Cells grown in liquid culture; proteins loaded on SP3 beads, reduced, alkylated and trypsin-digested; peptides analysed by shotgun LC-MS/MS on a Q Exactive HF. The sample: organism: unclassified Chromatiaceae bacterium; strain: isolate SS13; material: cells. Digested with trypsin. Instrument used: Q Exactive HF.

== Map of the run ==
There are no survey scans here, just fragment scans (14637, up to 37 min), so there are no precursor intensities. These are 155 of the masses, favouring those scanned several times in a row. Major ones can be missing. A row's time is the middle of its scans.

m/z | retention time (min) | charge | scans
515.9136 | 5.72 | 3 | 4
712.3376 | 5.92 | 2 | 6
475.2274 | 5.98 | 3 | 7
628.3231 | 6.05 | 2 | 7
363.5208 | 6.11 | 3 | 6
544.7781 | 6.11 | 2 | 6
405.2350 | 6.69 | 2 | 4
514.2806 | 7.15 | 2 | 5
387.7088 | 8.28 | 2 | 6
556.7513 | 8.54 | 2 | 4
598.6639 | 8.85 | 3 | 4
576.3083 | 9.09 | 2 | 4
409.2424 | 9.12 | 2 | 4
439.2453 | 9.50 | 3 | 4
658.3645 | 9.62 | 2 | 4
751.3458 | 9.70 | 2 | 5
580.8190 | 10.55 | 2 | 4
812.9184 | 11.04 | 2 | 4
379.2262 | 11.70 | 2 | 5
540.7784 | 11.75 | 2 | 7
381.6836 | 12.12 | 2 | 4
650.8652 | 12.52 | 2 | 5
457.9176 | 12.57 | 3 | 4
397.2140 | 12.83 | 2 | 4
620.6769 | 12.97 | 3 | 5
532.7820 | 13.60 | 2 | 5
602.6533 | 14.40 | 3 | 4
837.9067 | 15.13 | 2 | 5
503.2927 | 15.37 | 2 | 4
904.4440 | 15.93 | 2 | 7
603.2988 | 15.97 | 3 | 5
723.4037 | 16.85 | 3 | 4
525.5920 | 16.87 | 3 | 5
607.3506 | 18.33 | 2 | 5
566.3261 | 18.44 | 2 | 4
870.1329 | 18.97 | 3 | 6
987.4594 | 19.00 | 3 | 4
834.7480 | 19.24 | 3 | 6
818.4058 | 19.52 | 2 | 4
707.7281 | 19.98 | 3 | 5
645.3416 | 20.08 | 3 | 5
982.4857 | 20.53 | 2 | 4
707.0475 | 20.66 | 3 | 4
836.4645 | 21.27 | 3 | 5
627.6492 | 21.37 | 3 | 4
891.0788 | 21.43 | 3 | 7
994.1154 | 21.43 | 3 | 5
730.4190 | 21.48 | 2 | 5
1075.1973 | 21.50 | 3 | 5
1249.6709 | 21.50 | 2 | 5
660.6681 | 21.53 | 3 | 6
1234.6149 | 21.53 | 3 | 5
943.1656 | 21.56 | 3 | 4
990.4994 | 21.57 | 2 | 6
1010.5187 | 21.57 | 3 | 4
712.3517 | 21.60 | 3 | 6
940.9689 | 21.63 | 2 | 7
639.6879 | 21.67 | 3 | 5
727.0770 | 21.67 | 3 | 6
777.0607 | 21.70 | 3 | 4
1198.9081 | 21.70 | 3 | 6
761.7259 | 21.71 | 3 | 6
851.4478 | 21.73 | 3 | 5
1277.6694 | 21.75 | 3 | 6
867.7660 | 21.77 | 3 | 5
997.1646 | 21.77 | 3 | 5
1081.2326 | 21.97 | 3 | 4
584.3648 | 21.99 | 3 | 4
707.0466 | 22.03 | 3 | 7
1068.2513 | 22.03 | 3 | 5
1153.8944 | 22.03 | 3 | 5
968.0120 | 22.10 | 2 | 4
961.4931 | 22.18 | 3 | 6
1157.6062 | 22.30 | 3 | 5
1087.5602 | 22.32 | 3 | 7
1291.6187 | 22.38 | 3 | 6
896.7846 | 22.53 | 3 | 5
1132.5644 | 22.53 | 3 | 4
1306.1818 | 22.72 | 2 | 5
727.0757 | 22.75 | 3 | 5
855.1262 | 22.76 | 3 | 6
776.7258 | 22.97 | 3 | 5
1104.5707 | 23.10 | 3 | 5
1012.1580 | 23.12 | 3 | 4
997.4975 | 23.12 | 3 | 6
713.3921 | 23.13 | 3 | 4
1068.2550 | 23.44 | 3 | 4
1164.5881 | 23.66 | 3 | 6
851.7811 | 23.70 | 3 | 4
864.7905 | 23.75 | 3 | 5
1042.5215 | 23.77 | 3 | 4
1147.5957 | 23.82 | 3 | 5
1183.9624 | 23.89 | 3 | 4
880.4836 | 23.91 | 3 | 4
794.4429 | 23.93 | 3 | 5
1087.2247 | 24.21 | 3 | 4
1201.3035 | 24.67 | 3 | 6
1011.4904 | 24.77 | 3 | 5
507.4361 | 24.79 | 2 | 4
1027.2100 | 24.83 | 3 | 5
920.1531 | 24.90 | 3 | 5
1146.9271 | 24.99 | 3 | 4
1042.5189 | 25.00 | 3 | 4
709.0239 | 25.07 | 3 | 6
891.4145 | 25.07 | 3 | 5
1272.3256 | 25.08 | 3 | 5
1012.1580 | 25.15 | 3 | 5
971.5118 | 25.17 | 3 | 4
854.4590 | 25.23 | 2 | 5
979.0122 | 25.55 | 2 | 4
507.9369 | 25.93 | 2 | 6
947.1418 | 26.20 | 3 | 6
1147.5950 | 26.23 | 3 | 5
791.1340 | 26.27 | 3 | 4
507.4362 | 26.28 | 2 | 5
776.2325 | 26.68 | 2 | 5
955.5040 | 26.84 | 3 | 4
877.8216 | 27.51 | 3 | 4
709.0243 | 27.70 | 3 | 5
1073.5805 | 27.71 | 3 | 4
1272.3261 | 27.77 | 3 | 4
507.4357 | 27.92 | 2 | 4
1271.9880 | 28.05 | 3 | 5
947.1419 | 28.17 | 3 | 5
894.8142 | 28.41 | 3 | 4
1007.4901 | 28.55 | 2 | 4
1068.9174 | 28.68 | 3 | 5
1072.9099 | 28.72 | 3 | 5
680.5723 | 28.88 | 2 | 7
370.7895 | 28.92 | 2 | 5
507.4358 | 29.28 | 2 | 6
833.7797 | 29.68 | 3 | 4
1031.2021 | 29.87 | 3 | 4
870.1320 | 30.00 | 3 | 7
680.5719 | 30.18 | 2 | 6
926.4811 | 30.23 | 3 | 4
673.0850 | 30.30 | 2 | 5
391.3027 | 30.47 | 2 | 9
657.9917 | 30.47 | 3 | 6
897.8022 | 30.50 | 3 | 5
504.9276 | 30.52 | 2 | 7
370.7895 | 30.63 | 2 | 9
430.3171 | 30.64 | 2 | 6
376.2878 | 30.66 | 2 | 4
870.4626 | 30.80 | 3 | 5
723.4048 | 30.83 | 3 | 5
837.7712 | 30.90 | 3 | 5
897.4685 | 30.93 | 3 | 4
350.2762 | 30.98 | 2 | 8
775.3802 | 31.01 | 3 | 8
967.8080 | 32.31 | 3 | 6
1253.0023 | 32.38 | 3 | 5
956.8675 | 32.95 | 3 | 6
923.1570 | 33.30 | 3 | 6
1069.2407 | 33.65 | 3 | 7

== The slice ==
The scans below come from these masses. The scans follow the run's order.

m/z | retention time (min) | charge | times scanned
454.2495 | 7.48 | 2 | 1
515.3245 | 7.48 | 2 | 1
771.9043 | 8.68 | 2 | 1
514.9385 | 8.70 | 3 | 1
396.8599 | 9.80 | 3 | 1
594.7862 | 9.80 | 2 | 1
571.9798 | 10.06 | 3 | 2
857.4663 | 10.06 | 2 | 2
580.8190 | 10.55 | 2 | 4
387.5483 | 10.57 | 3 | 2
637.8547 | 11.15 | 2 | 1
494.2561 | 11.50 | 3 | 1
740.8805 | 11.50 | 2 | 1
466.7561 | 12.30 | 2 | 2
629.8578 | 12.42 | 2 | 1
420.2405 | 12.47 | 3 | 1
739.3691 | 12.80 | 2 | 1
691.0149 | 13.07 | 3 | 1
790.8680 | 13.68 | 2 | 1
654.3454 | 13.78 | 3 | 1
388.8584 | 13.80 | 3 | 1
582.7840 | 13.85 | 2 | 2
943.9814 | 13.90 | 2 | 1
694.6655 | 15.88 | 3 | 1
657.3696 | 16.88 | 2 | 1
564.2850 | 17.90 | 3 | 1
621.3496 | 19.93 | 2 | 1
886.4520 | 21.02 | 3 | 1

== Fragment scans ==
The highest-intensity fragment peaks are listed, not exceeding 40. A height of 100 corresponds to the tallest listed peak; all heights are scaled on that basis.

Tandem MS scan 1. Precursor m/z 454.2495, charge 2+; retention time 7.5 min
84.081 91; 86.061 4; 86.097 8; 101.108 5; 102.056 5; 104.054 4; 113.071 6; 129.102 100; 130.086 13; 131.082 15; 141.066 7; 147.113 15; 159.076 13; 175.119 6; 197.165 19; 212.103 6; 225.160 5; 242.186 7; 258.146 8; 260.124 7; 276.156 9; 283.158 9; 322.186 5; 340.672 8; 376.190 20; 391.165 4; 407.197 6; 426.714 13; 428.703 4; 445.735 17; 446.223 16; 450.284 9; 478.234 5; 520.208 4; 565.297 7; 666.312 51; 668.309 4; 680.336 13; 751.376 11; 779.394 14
Potential peptides:
  KITSAMEK - 0.99
Explained peaks:
ion	m/z
y1	147.113
y2	276.156
y3	407.197
y4	478.234
y6	666.312
y7	779.394
b2	242.186
y1-H2O	129.102
y1-NH3	130.086
y2-H2O	258.146
b2-NH3	225.160
a1	101.108
p-NH3^2+	445.735
int(TSA)	260.124
int(TSAM)	391.165
K-NH3 immonium	84.081
L/I immonium	86.097
E immonium	102.056
M immonium	104.054

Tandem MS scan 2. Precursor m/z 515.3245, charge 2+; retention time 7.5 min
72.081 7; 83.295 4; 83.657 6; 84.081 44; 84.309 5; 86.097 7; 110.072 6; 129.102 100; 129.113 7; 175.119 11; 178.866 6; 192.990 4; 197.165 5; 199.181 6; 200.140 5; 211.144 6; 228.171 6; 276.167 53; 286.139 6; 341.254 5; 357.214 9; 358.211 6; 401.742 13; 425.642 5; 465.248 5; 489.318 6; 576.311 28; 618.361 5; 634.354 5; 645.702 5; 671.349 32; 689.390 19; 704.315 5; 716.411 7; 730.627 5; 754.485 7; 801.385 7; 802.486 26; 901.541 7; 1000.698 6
Potential peptides:
  KVLIGKDTR - 0.90
  KVIIGKDTR - 0.10
Mass alone cannot separate the I and L versions.
Explained peaks, taking the likeliest candidate:
ion	m/z
y1	175.119
y2	276.167
y5	576.311
y6	689.390
y7	802.486
y7^2+	401.742
y8	901.541
b2	228.171
b3	341.254
b7	754.485
b2-NH3	211.144
V immonium	72.081
K-NH3 immonium	84.081
L/I immonium	86.097
R immonium	129.113

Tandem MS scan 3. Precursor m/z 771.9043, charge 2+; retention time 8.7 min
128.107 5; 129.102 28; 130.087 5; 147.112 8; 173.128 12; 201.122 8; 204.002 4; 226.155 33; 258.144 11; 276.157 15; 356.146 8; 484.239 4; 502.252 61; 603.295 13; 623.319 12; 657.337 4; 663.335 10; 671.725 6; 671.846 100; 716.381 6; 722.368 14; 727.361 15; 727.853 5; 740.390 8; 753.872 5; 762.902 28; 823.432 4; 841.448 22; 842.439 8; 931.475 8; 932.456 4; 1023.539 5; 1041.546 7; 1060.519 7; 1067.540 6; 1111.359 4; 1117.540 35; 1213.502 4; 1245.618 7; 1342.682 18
Potential peptides:
  VTPKGESQLTPEEK - 0.99
Explained peaks:
ion	m/z
y1	147.112
y2	276.157
y4	502.252
y5	603.295
y6	716.381
y8	931.475
y9	1060.519
y10	1117.540
y11	1245.618
y11^2+	623.319
y12	1342.682
y12^2+	671.846
y13^2+	722.368
b2	201.122
b10	1041.546
y1-H2O	129.102
y1-NH3	130.087
y2-H2O	258.144
y4-H2O	484.239
y12-NH3^2+	663.335
b10-H2O	1023.539
a2	173.128
p-H2O^2+	762.902
int(PK)	226.155
int(PEE)	356.146

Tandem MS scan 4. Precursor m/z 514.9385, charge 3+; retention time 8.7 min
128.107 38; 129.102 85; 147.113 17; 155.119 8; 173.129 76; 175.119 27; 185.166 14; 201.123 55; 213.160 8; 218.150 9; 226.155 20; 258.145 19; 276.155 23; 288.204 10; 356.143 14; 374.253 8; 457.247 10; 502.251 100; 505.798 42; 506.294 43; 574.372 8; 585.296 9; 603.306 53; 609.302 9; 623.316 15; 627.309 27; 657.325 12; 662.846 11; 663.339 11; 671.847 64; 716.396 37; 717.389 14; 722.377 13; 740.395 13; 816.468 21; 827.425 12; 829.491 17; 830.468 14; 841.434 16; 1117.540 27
Same neutral mass as scan 3, at another charge and at about the same time. Recurring here: scan 3's y1, y2, y4, y5, y10, y11^2+, y12^2+ and y13^2+.
Potential peptides:
  VTPKGESQLTPEEK - 0.99
Explained peaks:
ion	m/z
y1	147.113
y2	276.155
y4	502.251
y5	603.306
y10	1117.540
y11^2+	623.316
y12^2+	671.847
y13^2+	722.377
b2	201.123
b8	827.425
y1-H2O	129.102
y2-H2O	258.145
y5-H2O	585.296
y12-H2O^2+	662.846
y12-NH3^2+	663.339
a2	173.129
int(PK)	226.155
int(PEE)	356.143
int(PKGESQ)	627.309

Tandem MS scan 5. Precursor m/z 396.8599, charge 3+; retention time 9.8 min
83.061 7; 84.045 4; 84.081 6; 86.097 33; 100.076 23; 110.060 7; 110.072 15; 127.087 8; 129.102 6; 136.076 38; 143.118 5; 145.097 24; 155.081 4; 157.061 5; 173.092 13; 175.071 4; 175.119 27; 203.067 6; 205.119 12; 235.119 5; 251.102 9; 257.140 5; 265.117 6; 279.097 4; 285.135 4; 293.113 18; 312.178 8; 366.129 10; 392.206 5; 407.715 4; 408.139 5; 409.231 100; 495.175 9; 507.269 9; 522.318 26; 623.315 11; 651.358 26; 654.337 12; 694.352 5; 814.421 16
Potential peptides:
  ATSDYEIPHR - 0.99
Explained peaks:
ion	m/z
y1	175.119
y2	312.178
y3	409.231
y3^2+	205.119
y4	522.318
y5	651.358
y6	814.421
y6^2+	407.715
b2	173.092
y3-NH3	392.206
b2-H2O	155.081
a2	145.097
int(SD-CO)	175.071
int(SD)	203.067
int(PH)	235.119
int(DY-CO)	251.102
int(YE-CO)	265.117
int(DY)	279.097
int(YE)	293.113
int(SDY)	366.129
int(DYE)	408.139
int(SDYE)	495.175
E-H2O immonium	84.045
L/I immonium	86.097
H immonium	110.072
Y immonium	136.076

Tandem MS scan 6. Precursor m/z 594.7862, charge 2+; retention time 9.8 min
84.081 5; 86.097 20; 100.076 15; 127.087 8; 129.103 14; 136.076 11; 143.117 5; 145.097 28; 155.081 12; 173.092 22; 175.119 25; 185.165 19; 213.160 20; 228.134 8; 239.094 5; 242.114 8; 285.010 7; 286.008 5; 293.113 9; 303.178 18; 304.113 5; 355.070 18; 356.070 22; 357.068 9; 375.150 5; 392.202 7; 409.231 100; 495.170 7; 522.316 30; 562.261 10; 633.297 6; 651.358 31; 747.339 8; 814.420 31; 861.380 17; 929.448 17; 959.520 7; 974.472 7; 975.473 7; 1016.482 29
The same neutral mass as scan 5, in a different charge state and at about the same time. The peaks in common include that scan's b2, y1, y3, y4, y5 and y6.
Potential peptides:
  ATSDYEIPHR - 0.99
Explained peaks:
ion	m/z
y1	175.119
y3	409.231
y4	522.316
y5	651.358
y6	814.420
y7	929.448
y8	1016.482
b2	173.092
b4	375.150
y3-NH3	392.202
b2-H2O	155.081
b3-H2O	242.114
a2	145.097
int(YE)	293.113
int(TSD)	304.113
int(SDYE)	495.170
L/I immonium	86.097
Y immonium	136.076

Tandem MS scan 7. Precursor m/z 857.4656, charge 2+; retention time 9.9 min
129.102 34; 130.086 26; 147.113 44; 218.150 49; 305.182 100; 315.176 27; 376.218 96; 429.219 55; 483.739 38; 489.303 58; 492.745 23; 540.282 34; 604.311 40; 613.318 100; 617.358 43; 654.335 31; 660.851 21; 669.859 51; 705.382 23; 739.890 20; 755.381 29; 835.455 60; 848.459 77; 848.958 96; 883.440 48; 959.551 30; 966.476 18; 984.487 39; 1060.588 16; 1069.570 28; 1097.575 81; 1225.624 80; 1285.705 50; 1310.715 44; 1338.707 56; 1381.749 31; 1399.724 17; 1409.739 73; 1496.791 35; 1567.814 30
Potential peptides:
  TGRNPQTGATIQIASAK - 0.99
Explained peaks:
ion	m/z
y1	147.113
y2	218.150
y3	305.182
y4	376.218
y5	489.303
y6	617.358
y10	959.551
y11	1060.588
y13	1285.705
b3	315.176
b4	429.219
b6	654.335
b7	755.381
b9	883.440
b10	984.487
b10^2+	492.745
b11	1097.575
b12	1225.624
b12^2+	613.318
b13	1338.707
b13^2+	669.859
b14	1409.739
b14^2+	705.382
b15	1496.791
b16	1567.814
y1-H2O	129.102
y1-NH3	130.086
y14-H2O	1381.749
b10-H2O	966.476
b10-H2O^2+	483.739
b11-H2O^2+	540.282
b12-H2O^2+	604.311
b13-H2O^2+	660.851
b15-H2O^2+	739.890
a11	1069.570
a13	1310.715
p-H2O^2+	848.459
p-NH3^2+	848.958

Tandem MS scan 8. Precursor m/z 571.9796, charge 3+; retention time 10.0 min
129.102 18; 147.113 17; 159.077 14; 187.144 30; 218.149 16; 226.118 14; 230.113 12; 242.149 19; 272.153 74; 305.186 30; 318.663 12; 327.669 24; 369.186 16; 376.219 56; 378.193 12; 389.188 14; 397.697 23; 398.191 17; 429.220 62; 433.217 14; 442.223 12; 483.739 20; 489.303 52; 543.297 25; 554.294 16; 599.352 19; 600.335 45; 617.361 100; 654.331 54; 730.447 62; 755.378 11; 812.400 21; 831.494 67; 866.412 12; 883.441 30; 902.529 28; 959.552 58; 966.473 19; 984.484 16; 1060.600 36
The same neutral mass as scan 7, in a different charge state and at about the same time. Shared peaks include that scan's y1, y2, y3, y4, y5, y6, y10 and y11.
Potential peptides:
  TGRNPQTGATIQIASAK - 0.99
Explained peaks:
ion	m/z
y1	147.113
y2	218.149
y3	305.186
y4	376.219
y5	489.303
y6	617.361
y7	730.447
y8	831.494
y9	902.529
y10	959.552
y11	1060.600
b2	159.077
b4	429.220
b6	654.331
b6^2+	327.669
b7	755.378
b7^2+	378.193
b8	812.400
b9	883.441
b9^2+	442.223
b10	984.484
y1-H2O	129.102
y6-H2O	599.352
y6-NH3	600.335
b6-H2O^2+	318.663
b7-H2O^2+	369.186
b8-H2O^2+	397.697
b8-NH3^2+	398.191
b9-NH3	866.412
b9-H2O^2+	433.217
b10-H2O	966.473
b10-H2O^2+	483.739
int(PQ)	226.118
int(QT)	230.113
int(IQ)	242.149

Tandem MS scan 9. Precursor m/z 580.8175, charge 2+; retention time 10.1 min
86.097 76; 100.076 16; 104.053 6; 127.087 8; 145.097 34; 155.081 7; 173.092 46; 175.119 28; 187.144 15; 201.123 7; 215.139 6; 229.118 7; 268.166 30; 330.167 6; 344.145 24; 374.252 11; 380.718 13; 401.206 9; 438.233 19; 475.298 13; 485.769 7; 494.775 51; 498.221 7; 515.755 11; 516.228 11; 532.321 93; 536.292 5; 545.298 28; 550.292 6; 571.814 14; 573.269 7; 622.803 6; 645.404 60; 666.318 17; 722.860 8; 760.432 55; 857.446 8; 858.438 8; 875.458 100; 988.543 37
Potential peptides:
  ATVEDLGTAKR - 0.99
Explained peaks:
ion	m/z
y1	175.119
y3	374.252
y4	475.298
y5	532.321
y6	645.404
y7	760.432
y7^2+	380.718
y9	988.543
y9^2+	494.775
y10^2+	545.298
b2	173.092
b4	401.206
b5	516.228
y9-H2O^2+	485.769
y10-H2O^2+	536.292
b2-H2O	155.081
b5-H2O	498.221
a2	145.097
p-H2O^2+	571.814
int(TV)	201.123
int(VE)	229.118
int(TVE)	330.167
int(VED)	344.145
L/I immonium	86.097

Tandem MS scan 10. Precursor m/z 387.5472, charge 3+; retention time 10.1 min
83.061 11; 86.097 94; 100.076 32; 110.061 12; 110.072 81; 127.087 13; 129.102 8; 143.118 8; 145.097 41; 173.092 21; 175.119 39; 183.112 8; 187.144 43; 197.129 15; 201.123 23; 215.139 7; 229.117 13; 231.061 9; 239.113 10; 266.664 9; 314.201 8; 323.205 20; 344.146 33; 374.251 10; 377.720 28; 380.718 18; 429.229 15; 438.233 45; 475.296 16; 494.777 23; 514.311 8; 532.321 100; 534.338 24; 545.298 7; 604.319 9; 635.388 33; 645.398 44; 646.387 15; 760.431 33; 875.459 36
Same neutral mass as scan 9, in a different charge state and at about the same time. The peaks in common include that scan's y3, y4, y5, y6, y7, y7^2+, y9^2+ and y10^2+.
Potential peptides:
  ATVEDLGTAKR - 0.99
Explained peaks:
ion	m/z
y1	175.119
y3	374.251
y4	475.296
y5	532.321
y5^2+	266.664
y6	645.398
y6^2+	323.205
y7	760.431
y7^2+	380.718
y9^2+	494.777
y10^2+	545.298
b2	173.092
y5-H2O	514.311
y6-H2O^2+	314.201
a2	145.097
int(TV-H2O)	183.112
int(TV)	201.123
int(VE)	229.117
int(VED)	344.146
L/I immonium	86.097

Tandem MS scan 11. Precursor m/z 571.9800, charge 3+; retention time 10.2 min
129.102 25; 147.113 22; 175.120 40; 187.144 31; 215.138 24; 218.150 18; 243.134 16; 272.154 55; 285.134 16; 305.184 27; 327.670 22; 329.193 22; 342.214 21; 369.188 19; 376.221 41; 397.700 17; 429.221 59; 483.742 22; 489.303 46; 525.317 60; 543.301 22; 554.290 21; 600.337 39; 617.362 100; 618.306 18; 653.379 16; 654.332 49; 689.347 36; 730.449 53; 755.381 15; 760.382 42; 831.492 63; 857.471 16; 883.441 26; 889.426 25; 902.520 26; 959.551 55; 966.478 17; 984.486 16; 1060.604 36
The same precursor as scan 8 and at about the same time. Recurring here: that scan's y4, y5, y6, y7, y8, y9, y10 and y11.
Potential peptides:
  TGRNPQTGATIQIASAK - 0.99
Explained peaks:
ion	m/z
y1	147.113
y2	218.150
y3	305.184
y4	376.221
y5	489.303
y6	617.362
y7	730.449
y8	831.492
y9	902.520
y10	959.551
y11	1060.604
b4	429.221
b6	654.332
b6^2+	327.670
b7	755.381
b9	883.441
b10	984.486
y1-H2O	129.102
y6-NH3	600.337
b7-H2O^2+	369.188
b8-H2O^2+	397.700
b10-H2O	966.478
b10-H2O^2+	483.742
p^2+	857.471
int(TI-CO)	187.144
int(TI)	215.138

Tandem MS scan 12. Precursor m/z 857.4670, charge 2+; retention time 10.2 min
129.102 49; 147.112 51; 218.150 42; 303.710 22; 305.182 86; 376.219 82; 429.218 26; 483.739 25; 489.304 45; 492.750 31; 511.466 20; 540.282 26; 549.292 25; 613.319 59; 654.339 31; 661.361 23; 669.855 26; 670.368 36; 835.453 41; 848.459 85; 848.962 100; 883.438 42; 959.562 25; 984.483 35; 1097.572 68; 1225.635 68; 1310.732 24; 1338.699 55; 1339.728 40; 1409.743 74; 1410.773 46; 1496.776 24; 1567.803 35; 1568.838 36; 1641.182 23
The same neutral mass as scan 11, in a different charge state and at about the same time. Recurring here: scan 11's b9, b10, y1, y2, y3, y4, y5 and y10.
Potential peptides:
  TGRNPQTGATIQIASAK - 0.99
Explained peaks:
ion	m/z
y1	147.112
y2	218.150
y3	305.182
y4	376.219
y5	489.304
y10	959.562
b4	429.218
b6	654.339
b9	883.438
b10	984.483
b10^2+	492.750
b11	1097.572
b11^2+	549.292
b12	1225.635
b12^2+	613.319
b13	1338.699
b13^2+	669.855
b14	1409.743
b15	1496.776
b16	1567.803
y1-H2O	129.102
b10-H2O^2+	483.739
b11-H2O^2+	540.282
p-H2O^2+	848.459
p-NH3^2+	848.962

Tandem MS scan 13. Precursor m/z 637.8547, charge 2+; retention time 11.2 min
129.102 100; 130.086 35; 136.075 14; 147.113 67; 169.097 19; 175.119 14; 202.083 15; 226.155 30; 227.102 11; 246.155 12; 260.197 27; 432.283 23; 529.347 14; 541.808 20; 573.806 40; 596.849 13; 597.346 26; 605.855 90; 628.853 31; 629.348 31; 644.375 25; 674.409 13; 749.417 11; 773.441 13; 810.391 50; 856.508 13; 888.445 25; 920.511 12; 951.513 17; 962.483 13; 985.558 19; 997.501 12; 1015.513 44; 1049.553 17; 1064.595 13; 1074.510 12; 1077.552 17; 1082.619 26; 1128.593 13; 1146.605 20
Potential peptides:
  KPEM[+15.9949]VLETAIK - 0.99
Explained peaks:
ion	m/z
y1	147.113
y2	260.197
y4	432.283
y6	674.409
y8	920.511
y9	1049.553
y10	1146.605
y10^2+	573.806
b2	226.155
b9	1015.513
b10	1128.593
y1-H2O	129.102
y1-NH3	130.086
y8-CH4SO	856.508
y9-CH4SO	985.558
y10-CH4SO^2+	541.808
b9-CH4SO	951.513
b9-H2O	997.501
b10-CH4SO	1064.595
p-CH4SO^2+	605.855
p-H2O^2+	628.853
p-NH3^2+	629.348
int(PE)	227.102

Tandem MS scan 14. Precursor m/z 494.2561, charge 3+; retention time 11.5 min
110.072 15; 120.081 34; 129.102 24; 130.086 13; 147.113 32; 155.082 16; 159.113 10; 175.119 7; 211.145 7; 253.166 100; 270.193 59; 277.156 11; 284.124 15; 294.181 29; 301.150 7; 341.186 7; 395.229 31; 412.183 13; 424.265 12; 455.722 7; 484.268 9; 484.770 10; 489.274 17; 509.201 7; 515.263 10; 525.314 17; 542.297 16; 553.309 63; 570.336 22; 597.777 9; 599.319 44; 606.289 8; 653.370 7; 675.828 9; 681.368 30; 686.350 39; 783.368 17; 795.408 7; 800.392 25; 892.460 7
Potential peptides:
  IRPGEQNSGFTFK - 0.99
Explained peaks:
ion	m/z
y1	147.113
y2	294.181
y3	395.229
y4	542.297
y5	599.319
y6	686.350
y7	800.392
y11^2+	606.289
b2	270.193
b4	424.265
b5	553.309
b5^2+	277.156
b6	681.368
b6^2+	341.186
b7	795.408
y1-H2O	129.102
y1-NH3	130.086
y7-NH3	783.368
y8-H2O^2+	455.722
y11-NH3^2+	597.777
y12-NH3^2+	675.828
b2-NH3	253.166
b3-H2O^2+	175.119
a5	525.314
a6	653.370
int(PG)	155.082
int(PGE)	284.124
int(PGEQ)	412.183
F immonium	120.081

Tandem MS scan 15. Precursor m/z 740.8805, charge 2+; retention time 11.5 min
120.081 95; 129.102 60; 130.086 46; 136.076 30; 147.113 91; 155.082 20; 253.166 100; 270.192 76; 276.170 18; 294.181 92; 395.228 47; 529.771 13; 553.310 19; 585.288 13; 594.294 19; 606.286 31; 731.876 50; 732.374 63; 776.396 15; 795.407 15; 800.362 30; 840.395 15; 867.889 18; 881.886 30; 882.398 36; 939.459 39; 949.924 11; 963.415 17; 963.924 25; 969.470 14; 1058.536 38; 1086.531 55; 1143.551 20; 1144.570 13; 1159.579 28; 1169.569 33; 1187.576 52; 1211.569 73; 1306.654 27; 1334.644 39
The same neutral mass as scan 14, at another charge and at about the same time. The peaks in common include scan 14's b2, b5, b7, y1, y2, y3 and y11^2+.
Potential peptides:
  IRPGEQNSGFTFK - 0.99
Explained peaks:
ion	m/z
y1	147.113
y2	294.181
y3	395.228
y11	1211.569
y11^2+	606.286
b2	270.192
b5	553.310
b7	795.407
b9	939.459
b10	1086.531
b11	1187.576
b11^2+	594.294
b12	1334.644
y1-H2O	129.102
y1-NH3	130.086
y2-H2O	276.170
b2-NH3	253.166
b11-H2O	1169.569
b11-H2O^2+	585.288
a10	1058.536
a11	1159.579
a12	1306.654
p-H2O^2+	731.876
p-NH3^2+	732.374
int(PG)	155.082
F immonium	120.081

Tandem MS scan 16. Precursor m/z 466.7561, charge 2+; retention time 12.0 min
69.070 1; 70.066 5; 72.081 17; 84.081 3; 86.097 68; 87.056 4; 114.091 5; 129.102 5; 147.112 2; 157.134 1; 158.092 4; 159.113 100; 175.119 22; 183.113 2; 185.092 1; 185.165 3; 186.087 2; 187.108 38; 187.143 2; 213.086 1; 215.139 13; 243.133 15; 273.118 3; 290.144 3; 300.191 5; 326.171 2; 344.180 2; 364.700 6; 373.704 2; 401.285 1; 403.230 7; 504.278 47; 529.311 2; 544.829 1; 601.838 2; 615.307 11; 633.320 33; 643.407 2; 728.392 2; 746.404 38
Potential peptides:
  SVIETIDR - 0.99
Explained peaks:
ion	m/z
y1	175.119
y2	290.144
y3	403.230
y4	504.278
y5	633.320
y6	746.404
y6^2+	373.704
b2	187.108
b3	300.191
y1-NH3	158.092
y2-NH3	273.118
y5-H2O	615.307
y6-H2O	728.392
y6-H2O^2+	364.700
a2	159.113
int(TI-CO)	187.143
int(TI)	215.139
int(IE)	243.133
int(IET-H2O)	326.171
int(IET)	344.180
V immonium	72.081
L/I immonium	86.097

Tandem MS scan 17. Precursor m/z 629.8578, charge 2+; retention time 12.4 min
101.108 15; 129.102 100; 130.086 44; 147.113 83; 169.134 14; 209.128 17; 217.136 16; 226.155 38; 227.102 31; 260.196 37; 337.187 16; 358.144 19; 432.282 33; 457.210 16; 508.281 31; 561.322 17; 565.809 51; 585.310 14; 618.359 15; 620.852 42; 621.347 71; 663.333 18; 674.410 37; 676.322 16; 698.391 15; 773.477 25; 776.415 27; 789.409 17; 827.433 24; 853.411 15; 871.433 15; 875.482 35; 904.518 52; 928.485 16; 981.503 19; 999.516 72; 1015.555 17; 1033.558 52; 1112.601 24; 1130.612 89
Relative to scan 13, the neutral mass is about 15.99 Da lighter. Shared peaks include scan 13's b2, y1, y2, y4 and y6. Shifted by that mass: scan 13's b9 to 999.516, b10 to 1112.601, y8 to 904.518, y9 to 1033.558, y10 to 1130.612.
Potential peptides:
  KPEMVLETAIK - 0.99
Explained peaks:
ion	m/z
y1	147.113
y2	260.196
y4	432.282
y5	561.322
y6	674.410
y7	773.477
y8	904.518
y9	1033.558
y10	1130.612
y10^2+	565.809
b2	226.155
b5	585.310
b6	698.391
b7	827.433
b8	928.485
b9	999.516
b10	1112.601
y1-H2O	129.102
y1-NH3	130.086
y9-H2O	1015.555
y9-H2O^2+	508.281
b2-NH3	209.128
b3-H2O	337.187
b9-H2O	981.503
a1	101.108
p-H2O^2+	620.852
p-NH3^2+	621.347
int(PE)	227.102
int(PEM)	358.144
int(PEMV)	457.210

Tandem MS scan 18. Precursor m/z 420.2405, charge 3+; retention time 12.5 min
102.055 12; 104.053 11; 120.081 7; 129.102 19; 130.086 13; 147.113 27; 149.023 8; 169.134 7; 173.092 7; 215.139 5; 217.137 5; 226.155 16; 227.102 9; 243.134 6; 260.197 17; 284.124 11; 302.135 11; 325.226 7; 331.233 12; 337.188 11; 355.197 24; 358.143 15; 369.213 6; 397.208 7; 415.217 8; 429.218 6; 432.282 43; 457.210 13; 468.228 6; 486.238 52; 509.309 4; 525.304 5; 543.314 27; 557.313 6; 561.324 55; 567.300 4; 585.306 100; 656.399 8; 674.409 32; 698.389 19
The same neutral mass as scan 17, in a different charge state and at about the same time. The peaks in common include scan 17's b2, b5, b6, y1, y2, y4, y5 and y6.
Potential peptides:
  KPEMVLETAIK - 0.99
Explained peaks:
ion	m/z
y1	147.113
y2	260.197
y3	331.233
y4	432.282
y5	561.324
y6	674.409
b2	226.155
b3	355.197
b4	486.238
b5	585.306
b6	698.389
y1-H2O	129.102
y1-NH3	130.086
y5-H2O	543.314
y6-H2O	656.399
b3-H2O	337.188
b4-H2O	468.228
b5-H2O	567.300
a5	557.313
int(TA)	173.092
int(LE-CO)	215.139
int(PE)	227.102
int(LE)	243.134
int(ETA-H2O)	284.124
int(ETA)	302.135
int(PEM)	358.143
int(LETA)	415.217
int(PEMV)	457.210
E immonium	102.055
M immonium	104.053

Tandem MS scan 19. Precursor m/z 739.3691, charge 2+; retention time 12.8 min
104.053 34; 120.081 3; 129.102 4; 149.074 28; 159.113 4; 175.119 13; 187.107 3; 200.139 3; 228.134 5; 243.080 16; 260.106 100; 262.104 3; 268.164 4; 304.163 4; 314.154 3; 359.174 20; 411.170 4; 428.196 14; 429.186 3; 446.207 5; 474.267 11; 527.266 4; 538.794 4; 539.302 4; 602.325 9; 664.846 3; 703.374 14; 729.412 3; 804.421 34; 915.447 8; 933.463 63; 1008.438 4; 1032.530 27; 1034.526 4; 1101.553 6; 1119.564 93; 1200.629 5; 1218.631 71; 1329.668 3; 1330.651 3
Potential peptides:
  MQVSVETTQGLER - 0.99
Explained peaks:
ion	m/z
y1	175.119
y2	304.163
y4	474.267
y5	602.325
y6	703.374
y7	804.421
y8	933.463
y9	1032.530
y10	1119.564
y11	1218.631
b2	260.106
b3	359.174
b4	446.207
y8-H2O	915.447
y10-H2O	1101.553
y11-H2O	1200.629
y12-NH3	1329.668
y12-H2O^2+	664.846
b2-NH3	243.080
b4-H2O	428.196
b5-H2O	527.266
int(VS-CO)	159.113
int(VS)	187.107
int(QV-CO)	200.139
int(QV)	228.134
M immonium	104.053

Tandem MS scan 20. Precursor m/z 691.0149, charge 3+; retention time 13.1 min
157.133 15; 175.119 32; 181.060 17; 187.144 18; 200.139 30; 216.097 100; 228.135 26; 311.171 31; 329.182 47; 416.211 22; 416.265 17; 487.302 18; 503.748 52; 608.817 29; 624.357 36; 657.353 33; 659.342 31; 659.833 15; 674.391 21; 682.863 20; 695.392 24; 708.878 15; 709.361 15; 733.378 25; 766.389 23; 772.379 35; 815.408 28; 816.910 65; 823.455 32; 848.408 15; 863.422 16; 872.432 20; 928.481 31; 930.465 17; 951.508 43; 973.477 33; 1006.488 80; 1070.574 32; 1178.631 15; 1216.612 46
Potential peptides:
  SQLNYSAENLQQAHAALGR - 0.99
Explained peaks:
ion	m/z
y1	175.119
y4	416.265
y5	487.302
y6	624.357
y7	695.392
y8	823.455
y9	951.508
y11	1178.631
y14^2+	733.378
y17^2+	928.481
b2	216.097
b3	329.182
y16-NH3^2+	863.422
b3-H2O	311.171

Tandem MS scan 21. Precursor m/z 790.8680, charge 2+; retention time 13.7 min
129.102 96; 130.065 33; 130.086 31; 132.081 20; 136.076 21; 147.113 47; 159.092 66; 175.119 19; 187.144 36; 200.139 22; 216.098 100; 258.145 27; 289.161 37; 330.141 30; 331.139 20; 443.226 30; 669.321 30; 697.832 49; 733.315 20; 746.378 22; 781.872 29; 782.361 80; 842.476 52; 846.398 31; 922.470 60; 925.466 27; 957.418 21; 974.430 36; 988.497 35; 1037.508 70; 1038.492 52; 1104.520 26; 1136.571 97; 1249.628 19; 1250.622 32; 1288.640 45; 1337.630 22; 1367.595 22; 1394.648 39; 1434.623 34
Potential peptides:
  WGSFDELRENAEK - 0.99
Explained peaks:
ion	m/z
y1	147.113
y6	746.378
y8	988.497
y11	1337.630
y11^2+	669.321
y12	1394.648
y12^2+	697.832
b3	331.139
b12	1434.623
y1-H2O	129.102
y1-NH3	130.086
y2-H2O	258.145
y4-H2O	443.226
b8-NH3	974.430
p-H2O^2+	781.872
p-NH3^2+	782.361
W immonium	159.092

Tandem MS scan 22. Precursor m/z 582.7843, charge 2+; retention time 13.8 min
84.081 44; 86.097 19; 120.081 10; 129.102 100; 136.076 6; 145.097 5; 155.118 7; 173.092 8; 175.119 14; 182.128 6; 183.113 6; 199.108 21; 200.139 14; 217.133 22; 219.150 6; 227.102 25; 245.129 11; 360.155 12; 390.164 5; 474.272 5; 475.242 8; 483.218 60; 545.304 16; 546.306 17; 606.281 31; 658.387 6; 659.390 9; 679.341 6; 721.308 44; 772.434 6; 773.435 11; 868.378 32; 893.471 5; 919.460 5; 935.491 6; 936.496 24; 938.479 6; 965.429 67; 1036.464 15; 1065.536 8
Potential peptides:
  KAPFDMWNR - 0.99
Explained peaks:
ion	m/z
y1	175.119
y3	475.242
y4	606.281
y5	721.308
y6	868.378
y7	965.429
y7^2+	483.218
y8	1036.464
b2	200.139
b2-H2O	182.128
b2-NH3	183.113
int(PF-CO)	217.133
int(PF)	245.129
int(PFD)	360.155
K-NH3 immonium	84.081
F immonium	120.081

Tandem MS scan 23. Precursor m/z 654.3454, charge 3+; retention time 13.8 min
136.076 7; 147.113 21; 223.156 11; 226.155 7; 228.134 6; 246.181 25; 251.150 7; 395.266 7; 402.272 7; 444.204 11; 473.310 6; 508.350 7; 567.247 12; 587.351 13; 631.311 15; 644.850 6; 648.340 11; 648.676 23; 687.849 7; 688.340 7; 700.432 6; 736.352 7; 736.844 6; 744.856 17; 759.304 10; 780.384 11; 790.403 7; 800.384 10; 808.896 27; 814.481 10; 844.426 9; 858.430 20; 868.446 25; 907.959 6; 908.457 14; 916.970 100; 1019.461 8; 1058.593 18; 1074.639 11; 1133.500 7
Potential peptides:
  KPGMDRSDLFNINAGVVK - 0.99
Explained peaks:
ion	m/z
y1	147.113
y2	246.181
y4	402.272
y5	473.310
y6	587.351
y7	700.432
y8	814.481
y10	1074.639
y16^2+	868.446
y17^2+	916.970
b2	226.155
b8^2+	444.204
b11^2+	631.311
b12^2+	687.849
b13^2+	744.856
b14^2+	780.384
b15^2+	808.896
b16^2+	858.430
b17^2+	907.959
y17-NH3^2+	908.457
b13-NH3^2+	736.352
b15-NH3^2+	800.384
p-H2O^3+	648.340
p-NH3^3+	648.676
int(NI)	228.134

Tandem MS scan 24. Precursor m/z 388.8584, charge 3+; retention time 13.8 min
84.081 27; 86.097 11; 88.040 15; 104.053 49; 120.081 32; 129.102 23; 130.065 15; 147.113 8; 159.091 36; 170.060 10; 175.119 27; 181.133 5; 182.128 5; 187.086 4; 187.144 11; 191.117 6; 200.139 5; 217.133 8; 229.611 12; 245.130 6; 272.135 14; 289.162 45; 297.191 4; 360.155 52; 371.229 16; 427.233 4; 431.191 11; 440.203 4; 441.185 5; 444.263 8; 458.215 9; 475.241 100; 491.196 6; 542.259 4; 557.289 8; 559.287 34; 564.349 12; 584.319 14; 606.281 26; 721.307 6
Same neutral mass as scan 22, in a different charge state and at about the same time. The peaks in common include scan 22's b2, y1, y3, y4 and y5.
Potential peptides:
  KAPFDMWNR - 0.99
Explained peaks:
ion	m/z
y1	175.119
y2	289.162
y3	475.241
y4	606.281
y5	721.307
b2	200.139
b3	297.191
b4	444.263
b5	559.287
y2-NH3	272.135
y3-NH3	458.215
y3-NH3^2+	229.611
b2-H2O	182.128
b4-NH3	427.233
b5-NH3	542.259
int(PF-CO)	217.133
int(PF)	245.130
int(PFD)	360.155
int(APFD)	431.191
int(PFDM)	491.196
K-NH3 immonium	84.081
D immonium	88.040
M immonium	104.053
F immonium	120.081
W immonium	159.091

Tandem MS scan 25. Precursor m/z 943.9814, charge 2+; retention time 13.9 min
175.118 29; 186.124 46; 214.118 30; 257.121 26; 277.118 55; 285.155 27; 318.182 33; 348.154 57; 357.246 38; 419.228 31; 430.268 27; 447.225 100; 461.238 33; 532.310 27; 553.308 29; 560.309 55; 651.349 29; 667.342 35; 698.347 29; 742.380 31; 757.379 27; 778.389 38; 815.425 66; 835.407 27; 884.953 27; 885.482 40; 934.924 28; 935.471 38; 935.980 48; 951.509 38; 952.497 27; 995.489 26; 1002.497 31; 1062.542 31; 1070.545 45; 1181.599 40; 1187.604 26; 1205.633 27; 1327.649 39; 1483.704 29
Potential peptides:
  VAFEIEQGQKGPQAANVT - 0.90
Explained peaks:
ion	m/z
y8	757.379
y9	885.482
y11	1070.545
y13	1327.649
b3	318.182
b4	447.225
b5	560.309
b9	1002.497
b11	1187.604
b14^2+	742.380
y12-NH3	1181.599
b13-NH3^2+	698.347
a4	419.228
a5	532.310
p-NH3^2+	935.471
int(ANV)	285.155
int(AFE)	348.154
int(AFEI)	461.238
p-NH3^2+ isotope	935.980

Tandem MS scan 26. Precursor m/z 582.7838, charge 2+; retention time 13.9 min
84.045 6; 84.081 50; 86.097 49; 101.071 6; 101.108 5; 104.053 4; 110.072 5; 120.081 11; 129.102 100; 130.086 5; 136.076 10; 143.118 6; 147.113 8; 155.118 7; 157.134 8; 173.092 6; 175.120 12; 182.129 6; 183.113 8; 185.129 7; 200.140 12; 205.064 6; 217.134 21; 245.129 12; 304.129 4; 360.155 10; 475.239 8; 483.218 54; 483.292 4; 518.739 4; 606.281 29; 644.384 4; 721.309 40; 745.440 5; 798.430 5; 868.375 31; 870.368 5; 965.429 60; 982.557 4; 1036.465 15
The same neutral mass as scan 24, in a different charge state and at about the same time. Shared peaks include that scan's b2, y1, y3, y4 and y5.
Potential peptides:
  KAPFDMWNR - 0.99
Explained peaks:
ion	m/z
y1	175.120
y3	475.239
y4	606.281
y5	721.309
y6	868.375
y7	965.429
y7^2+	483.218
y8	1036.465
y8^2+	518.739
b2	200.140
b2-H2O	182.129
b2-NH3	183.113
a1	101.108
int(PF-CO)	217.134
int(PF)	245.129
int(PFD)	360.155
K-NH3 immonium	84.081
M immonium	104.053
F immonium	120.081

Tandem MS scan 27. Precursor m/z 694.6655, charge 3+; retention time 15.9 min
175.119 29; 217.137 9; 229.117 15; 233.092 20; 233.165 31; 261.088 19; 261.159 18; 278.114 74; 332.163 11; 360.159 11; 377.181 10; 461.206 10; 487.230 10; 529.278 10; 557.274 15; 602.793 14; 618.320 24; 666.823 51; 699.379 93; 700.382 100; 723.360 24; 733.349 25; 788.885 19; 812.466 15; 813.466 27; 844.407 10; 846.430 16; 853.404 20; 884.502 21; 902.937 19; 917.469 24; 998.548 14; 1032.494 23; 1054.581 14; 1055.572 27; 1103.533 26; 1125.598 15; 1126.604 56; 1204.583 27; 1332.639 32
Potential peptides:
  YNVEMIGATADAIDKAEDR - 0.99
Explained peaks:
ion	m/z
y1	175.119
y5	618.320
y6	733.349
y7	846.430
y8	917.469
y9	1032.494
y10	1103.533
y11	1204.583
y11^2+	602.793
y13	1332.639
y13^2+	666.823
y14^2+	723.360
y15^2+	788.885
y16^2+	853.404
y17^2+	902.937
b2	278.114
b3	377.181
y16-H2O^2+	844.407
b2-NH3	261.088
b3-NH3	360.159
int(VE)	229.117

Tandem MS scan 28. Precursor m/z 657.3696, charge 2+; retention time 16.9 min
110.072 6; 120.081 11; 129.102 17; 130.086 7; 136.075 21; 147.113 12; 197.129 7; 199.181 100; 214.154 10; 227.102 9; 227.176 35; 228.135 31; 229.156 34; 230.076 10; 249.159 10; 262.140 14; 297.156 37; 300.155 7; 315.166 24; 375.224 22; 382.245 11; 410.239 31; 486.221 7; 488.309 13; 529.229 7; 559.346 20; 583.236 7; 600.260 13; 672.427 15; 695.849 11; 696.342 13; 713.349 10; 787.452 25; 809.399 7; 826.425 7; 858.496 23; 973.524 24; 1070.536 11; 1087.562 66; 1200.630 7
Potential peptides:
  LLNDADLAIIDK - 0.99
Explained peaks:
ion	m/z
y1	147.113
y2	262.140
y3	375.224
y4	488.309
y5	559.346
y6	672.427
y7	787.452
y8	858.496
y9	973.524
y10	1087.562
y11	1200.630
b2	227.176
b8	826.425
y1-H2O	129.102
y1-NH3	130.086
y10-NH3	1070.536
b8-NH3	809.399
a2	199.181
int(LN)	228.135
int(ND)	230.076
int(ADL)	300.155

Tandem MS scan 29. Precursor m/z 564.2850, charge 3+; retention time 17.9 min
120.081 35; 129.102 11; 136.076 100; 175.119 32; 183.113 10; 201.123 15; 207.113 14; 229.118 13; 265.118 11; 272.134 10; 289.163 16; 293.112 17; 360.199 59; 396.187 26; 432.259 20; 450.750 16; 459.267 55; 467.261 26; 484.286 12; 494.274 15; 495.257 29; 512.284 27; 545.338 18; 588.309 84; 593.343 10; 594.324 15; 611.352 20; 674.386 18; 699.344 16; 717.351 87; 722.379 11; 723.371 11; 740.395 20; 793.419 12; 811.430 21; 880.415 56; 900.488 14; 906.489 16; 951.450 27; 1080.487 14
Potential peptides:
  QGLGGVVEAYEEVANR - 0.99
Explained peaks:
ion	m/z
y1	175.119
y2	289.163
y3	360.199
y4	459.267
y5	588.309
y6	717.351
y7	880.415
y8	951.450
y9	1080.487
b6	512.284
b7	611.352
b8	740.395
b9	811.430
y2-NH3	272.134
y6-H2O	699.344
b5-NH3	396.187
b6-H2O	494.274
b6-NH3	495.257
b7-H2O	593.343
b7-NH3	594.324
b8-H2O	722.379
b8-NH3	723.371
b9-H2O	793.419
a6	484.286
int(VE-CO)	201.123
int(VE)	229.118
int(YE-CO)	265.118
int(YE)	293.112
Y immonium	136.076

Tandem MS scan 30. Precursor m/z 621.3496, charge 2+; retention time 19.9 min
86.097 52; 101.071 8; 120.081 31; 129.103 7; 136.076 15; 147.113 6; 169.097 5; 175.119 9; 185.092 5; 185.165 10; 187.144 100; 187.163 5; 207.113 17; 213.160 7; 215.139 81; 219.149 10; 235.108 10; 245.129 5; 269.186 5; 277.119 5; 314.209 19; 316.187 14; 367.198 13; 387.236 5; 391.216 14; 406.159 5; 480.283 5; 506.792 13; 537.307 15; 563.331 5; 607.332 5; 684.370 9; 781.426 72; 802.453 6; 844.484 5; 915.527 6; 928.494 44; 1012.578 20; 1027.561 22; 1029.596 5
Potential peptides:
  TLVFPFGIGYK - 0.99
Explained peaks:
ion	m/z
y1	147.113
y3	367.198
y4	480.283
y5	537.307
y6	684.370
y7	781.426
y7^2+	391.216
y8	928.494
y9	1027.561
b2	215.139
b3	314.209
y1-H2O	129.103
a2	187.144
int(LV-CO)	185.165
int(LV)	213.160
int(FP)	245.129
L/I immonium	86.097
F immonium	120.081
Y immonium	136.076

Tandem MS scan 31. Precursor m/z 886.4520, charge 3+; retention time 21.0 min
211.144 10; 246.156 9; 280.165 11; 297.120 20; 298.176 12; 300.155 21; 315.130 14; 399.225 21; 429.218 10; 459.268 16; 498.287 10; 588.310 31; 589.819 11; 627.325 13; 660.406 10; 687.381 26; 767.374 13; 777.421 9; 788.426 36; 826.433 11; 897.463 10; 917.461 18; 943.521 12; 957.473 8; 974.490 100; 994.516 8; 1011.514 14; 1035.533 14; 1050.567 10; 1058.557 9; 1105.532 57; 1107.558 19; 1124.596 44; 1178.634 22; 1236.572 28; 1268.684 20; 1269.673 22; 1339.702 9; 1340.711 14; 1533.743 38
Potential peptides:
  GIEVVEQAANIPSLMMGETVENVAR - 0.90
Explained peaks:
ion	m/z
y2	246.156
y4	459.268
y5	588.310
y6	687.381
y7	788.426
y8	917.461
y9	974.490
y10	1105.532
y11	1236.572
y14	1533.743
y14^2+	767.374
b3	300.155
b4	399.225
b5	498.287
b8	826.433
b9	897.463
b10	1011.514
b11	1124.596
y9-NH3	957.473
int(IP)	211.144
int(IPS-H2O)	280.165
int(IPS)	298.176
int(PSLM)	429.218

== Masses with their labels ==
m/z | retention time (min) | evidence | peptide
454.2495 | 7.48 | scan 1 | KITSAMEK
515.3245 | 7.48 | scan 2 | KVLIGKDTR
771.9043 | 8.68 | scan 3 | VTPKGESQLTPEEK
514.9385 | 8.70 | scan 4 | VTPKGESQLTPEEK
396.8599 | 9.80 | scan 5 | ATSDYEIPHR
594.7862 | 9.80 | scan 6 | ATSDYEIPHR
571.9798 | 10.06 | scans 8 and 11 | TGRNPQTGATIQIASAK
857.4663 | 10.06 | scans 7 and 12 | TGRNPQTGATIQIASAK
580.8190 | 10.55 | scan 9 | ATVEDLGTAKR
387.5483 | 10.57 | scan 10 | ATVEDLGTAKR
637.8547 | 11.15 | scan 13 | KPEM[+15.9949]VLETAIK
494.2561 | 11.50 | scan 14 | IRPGEQNSGFTFK
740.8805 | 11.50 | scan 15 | IRPGEQNSGFTFK
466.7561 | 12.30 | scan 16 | SVIETIDR
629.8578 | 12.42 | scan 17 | KPEMVLETAIK
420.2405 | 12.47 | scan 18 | KPEMVLETAIK
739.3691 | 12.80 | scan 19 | MQVSVETTQGLER
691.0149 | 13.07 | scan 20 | SQLNYSAENLQQAHAALGR
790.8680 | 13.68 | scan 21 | WGSFDELRENAEK
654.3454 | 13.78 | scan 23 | KPGMDRSDLFNINAGVVK
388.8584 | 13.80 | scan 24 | KAPFDMWNR
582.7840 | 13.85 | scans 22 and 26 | KAPFDMWNR
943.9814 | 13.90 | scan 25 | VAFEIEQGQKGPQAANVT
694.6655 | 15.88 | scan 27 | YNVEMIGATADAIDKAEDR
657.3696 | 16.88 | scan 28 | LLNDADLAIIDK
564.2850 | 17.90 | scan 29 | QGLGGVVEAYEEVANR
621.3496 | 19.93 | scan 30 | TLVFPFGIGYK
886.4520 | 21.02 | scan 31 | GIEVVEQAANIPSLMMGETVENVAR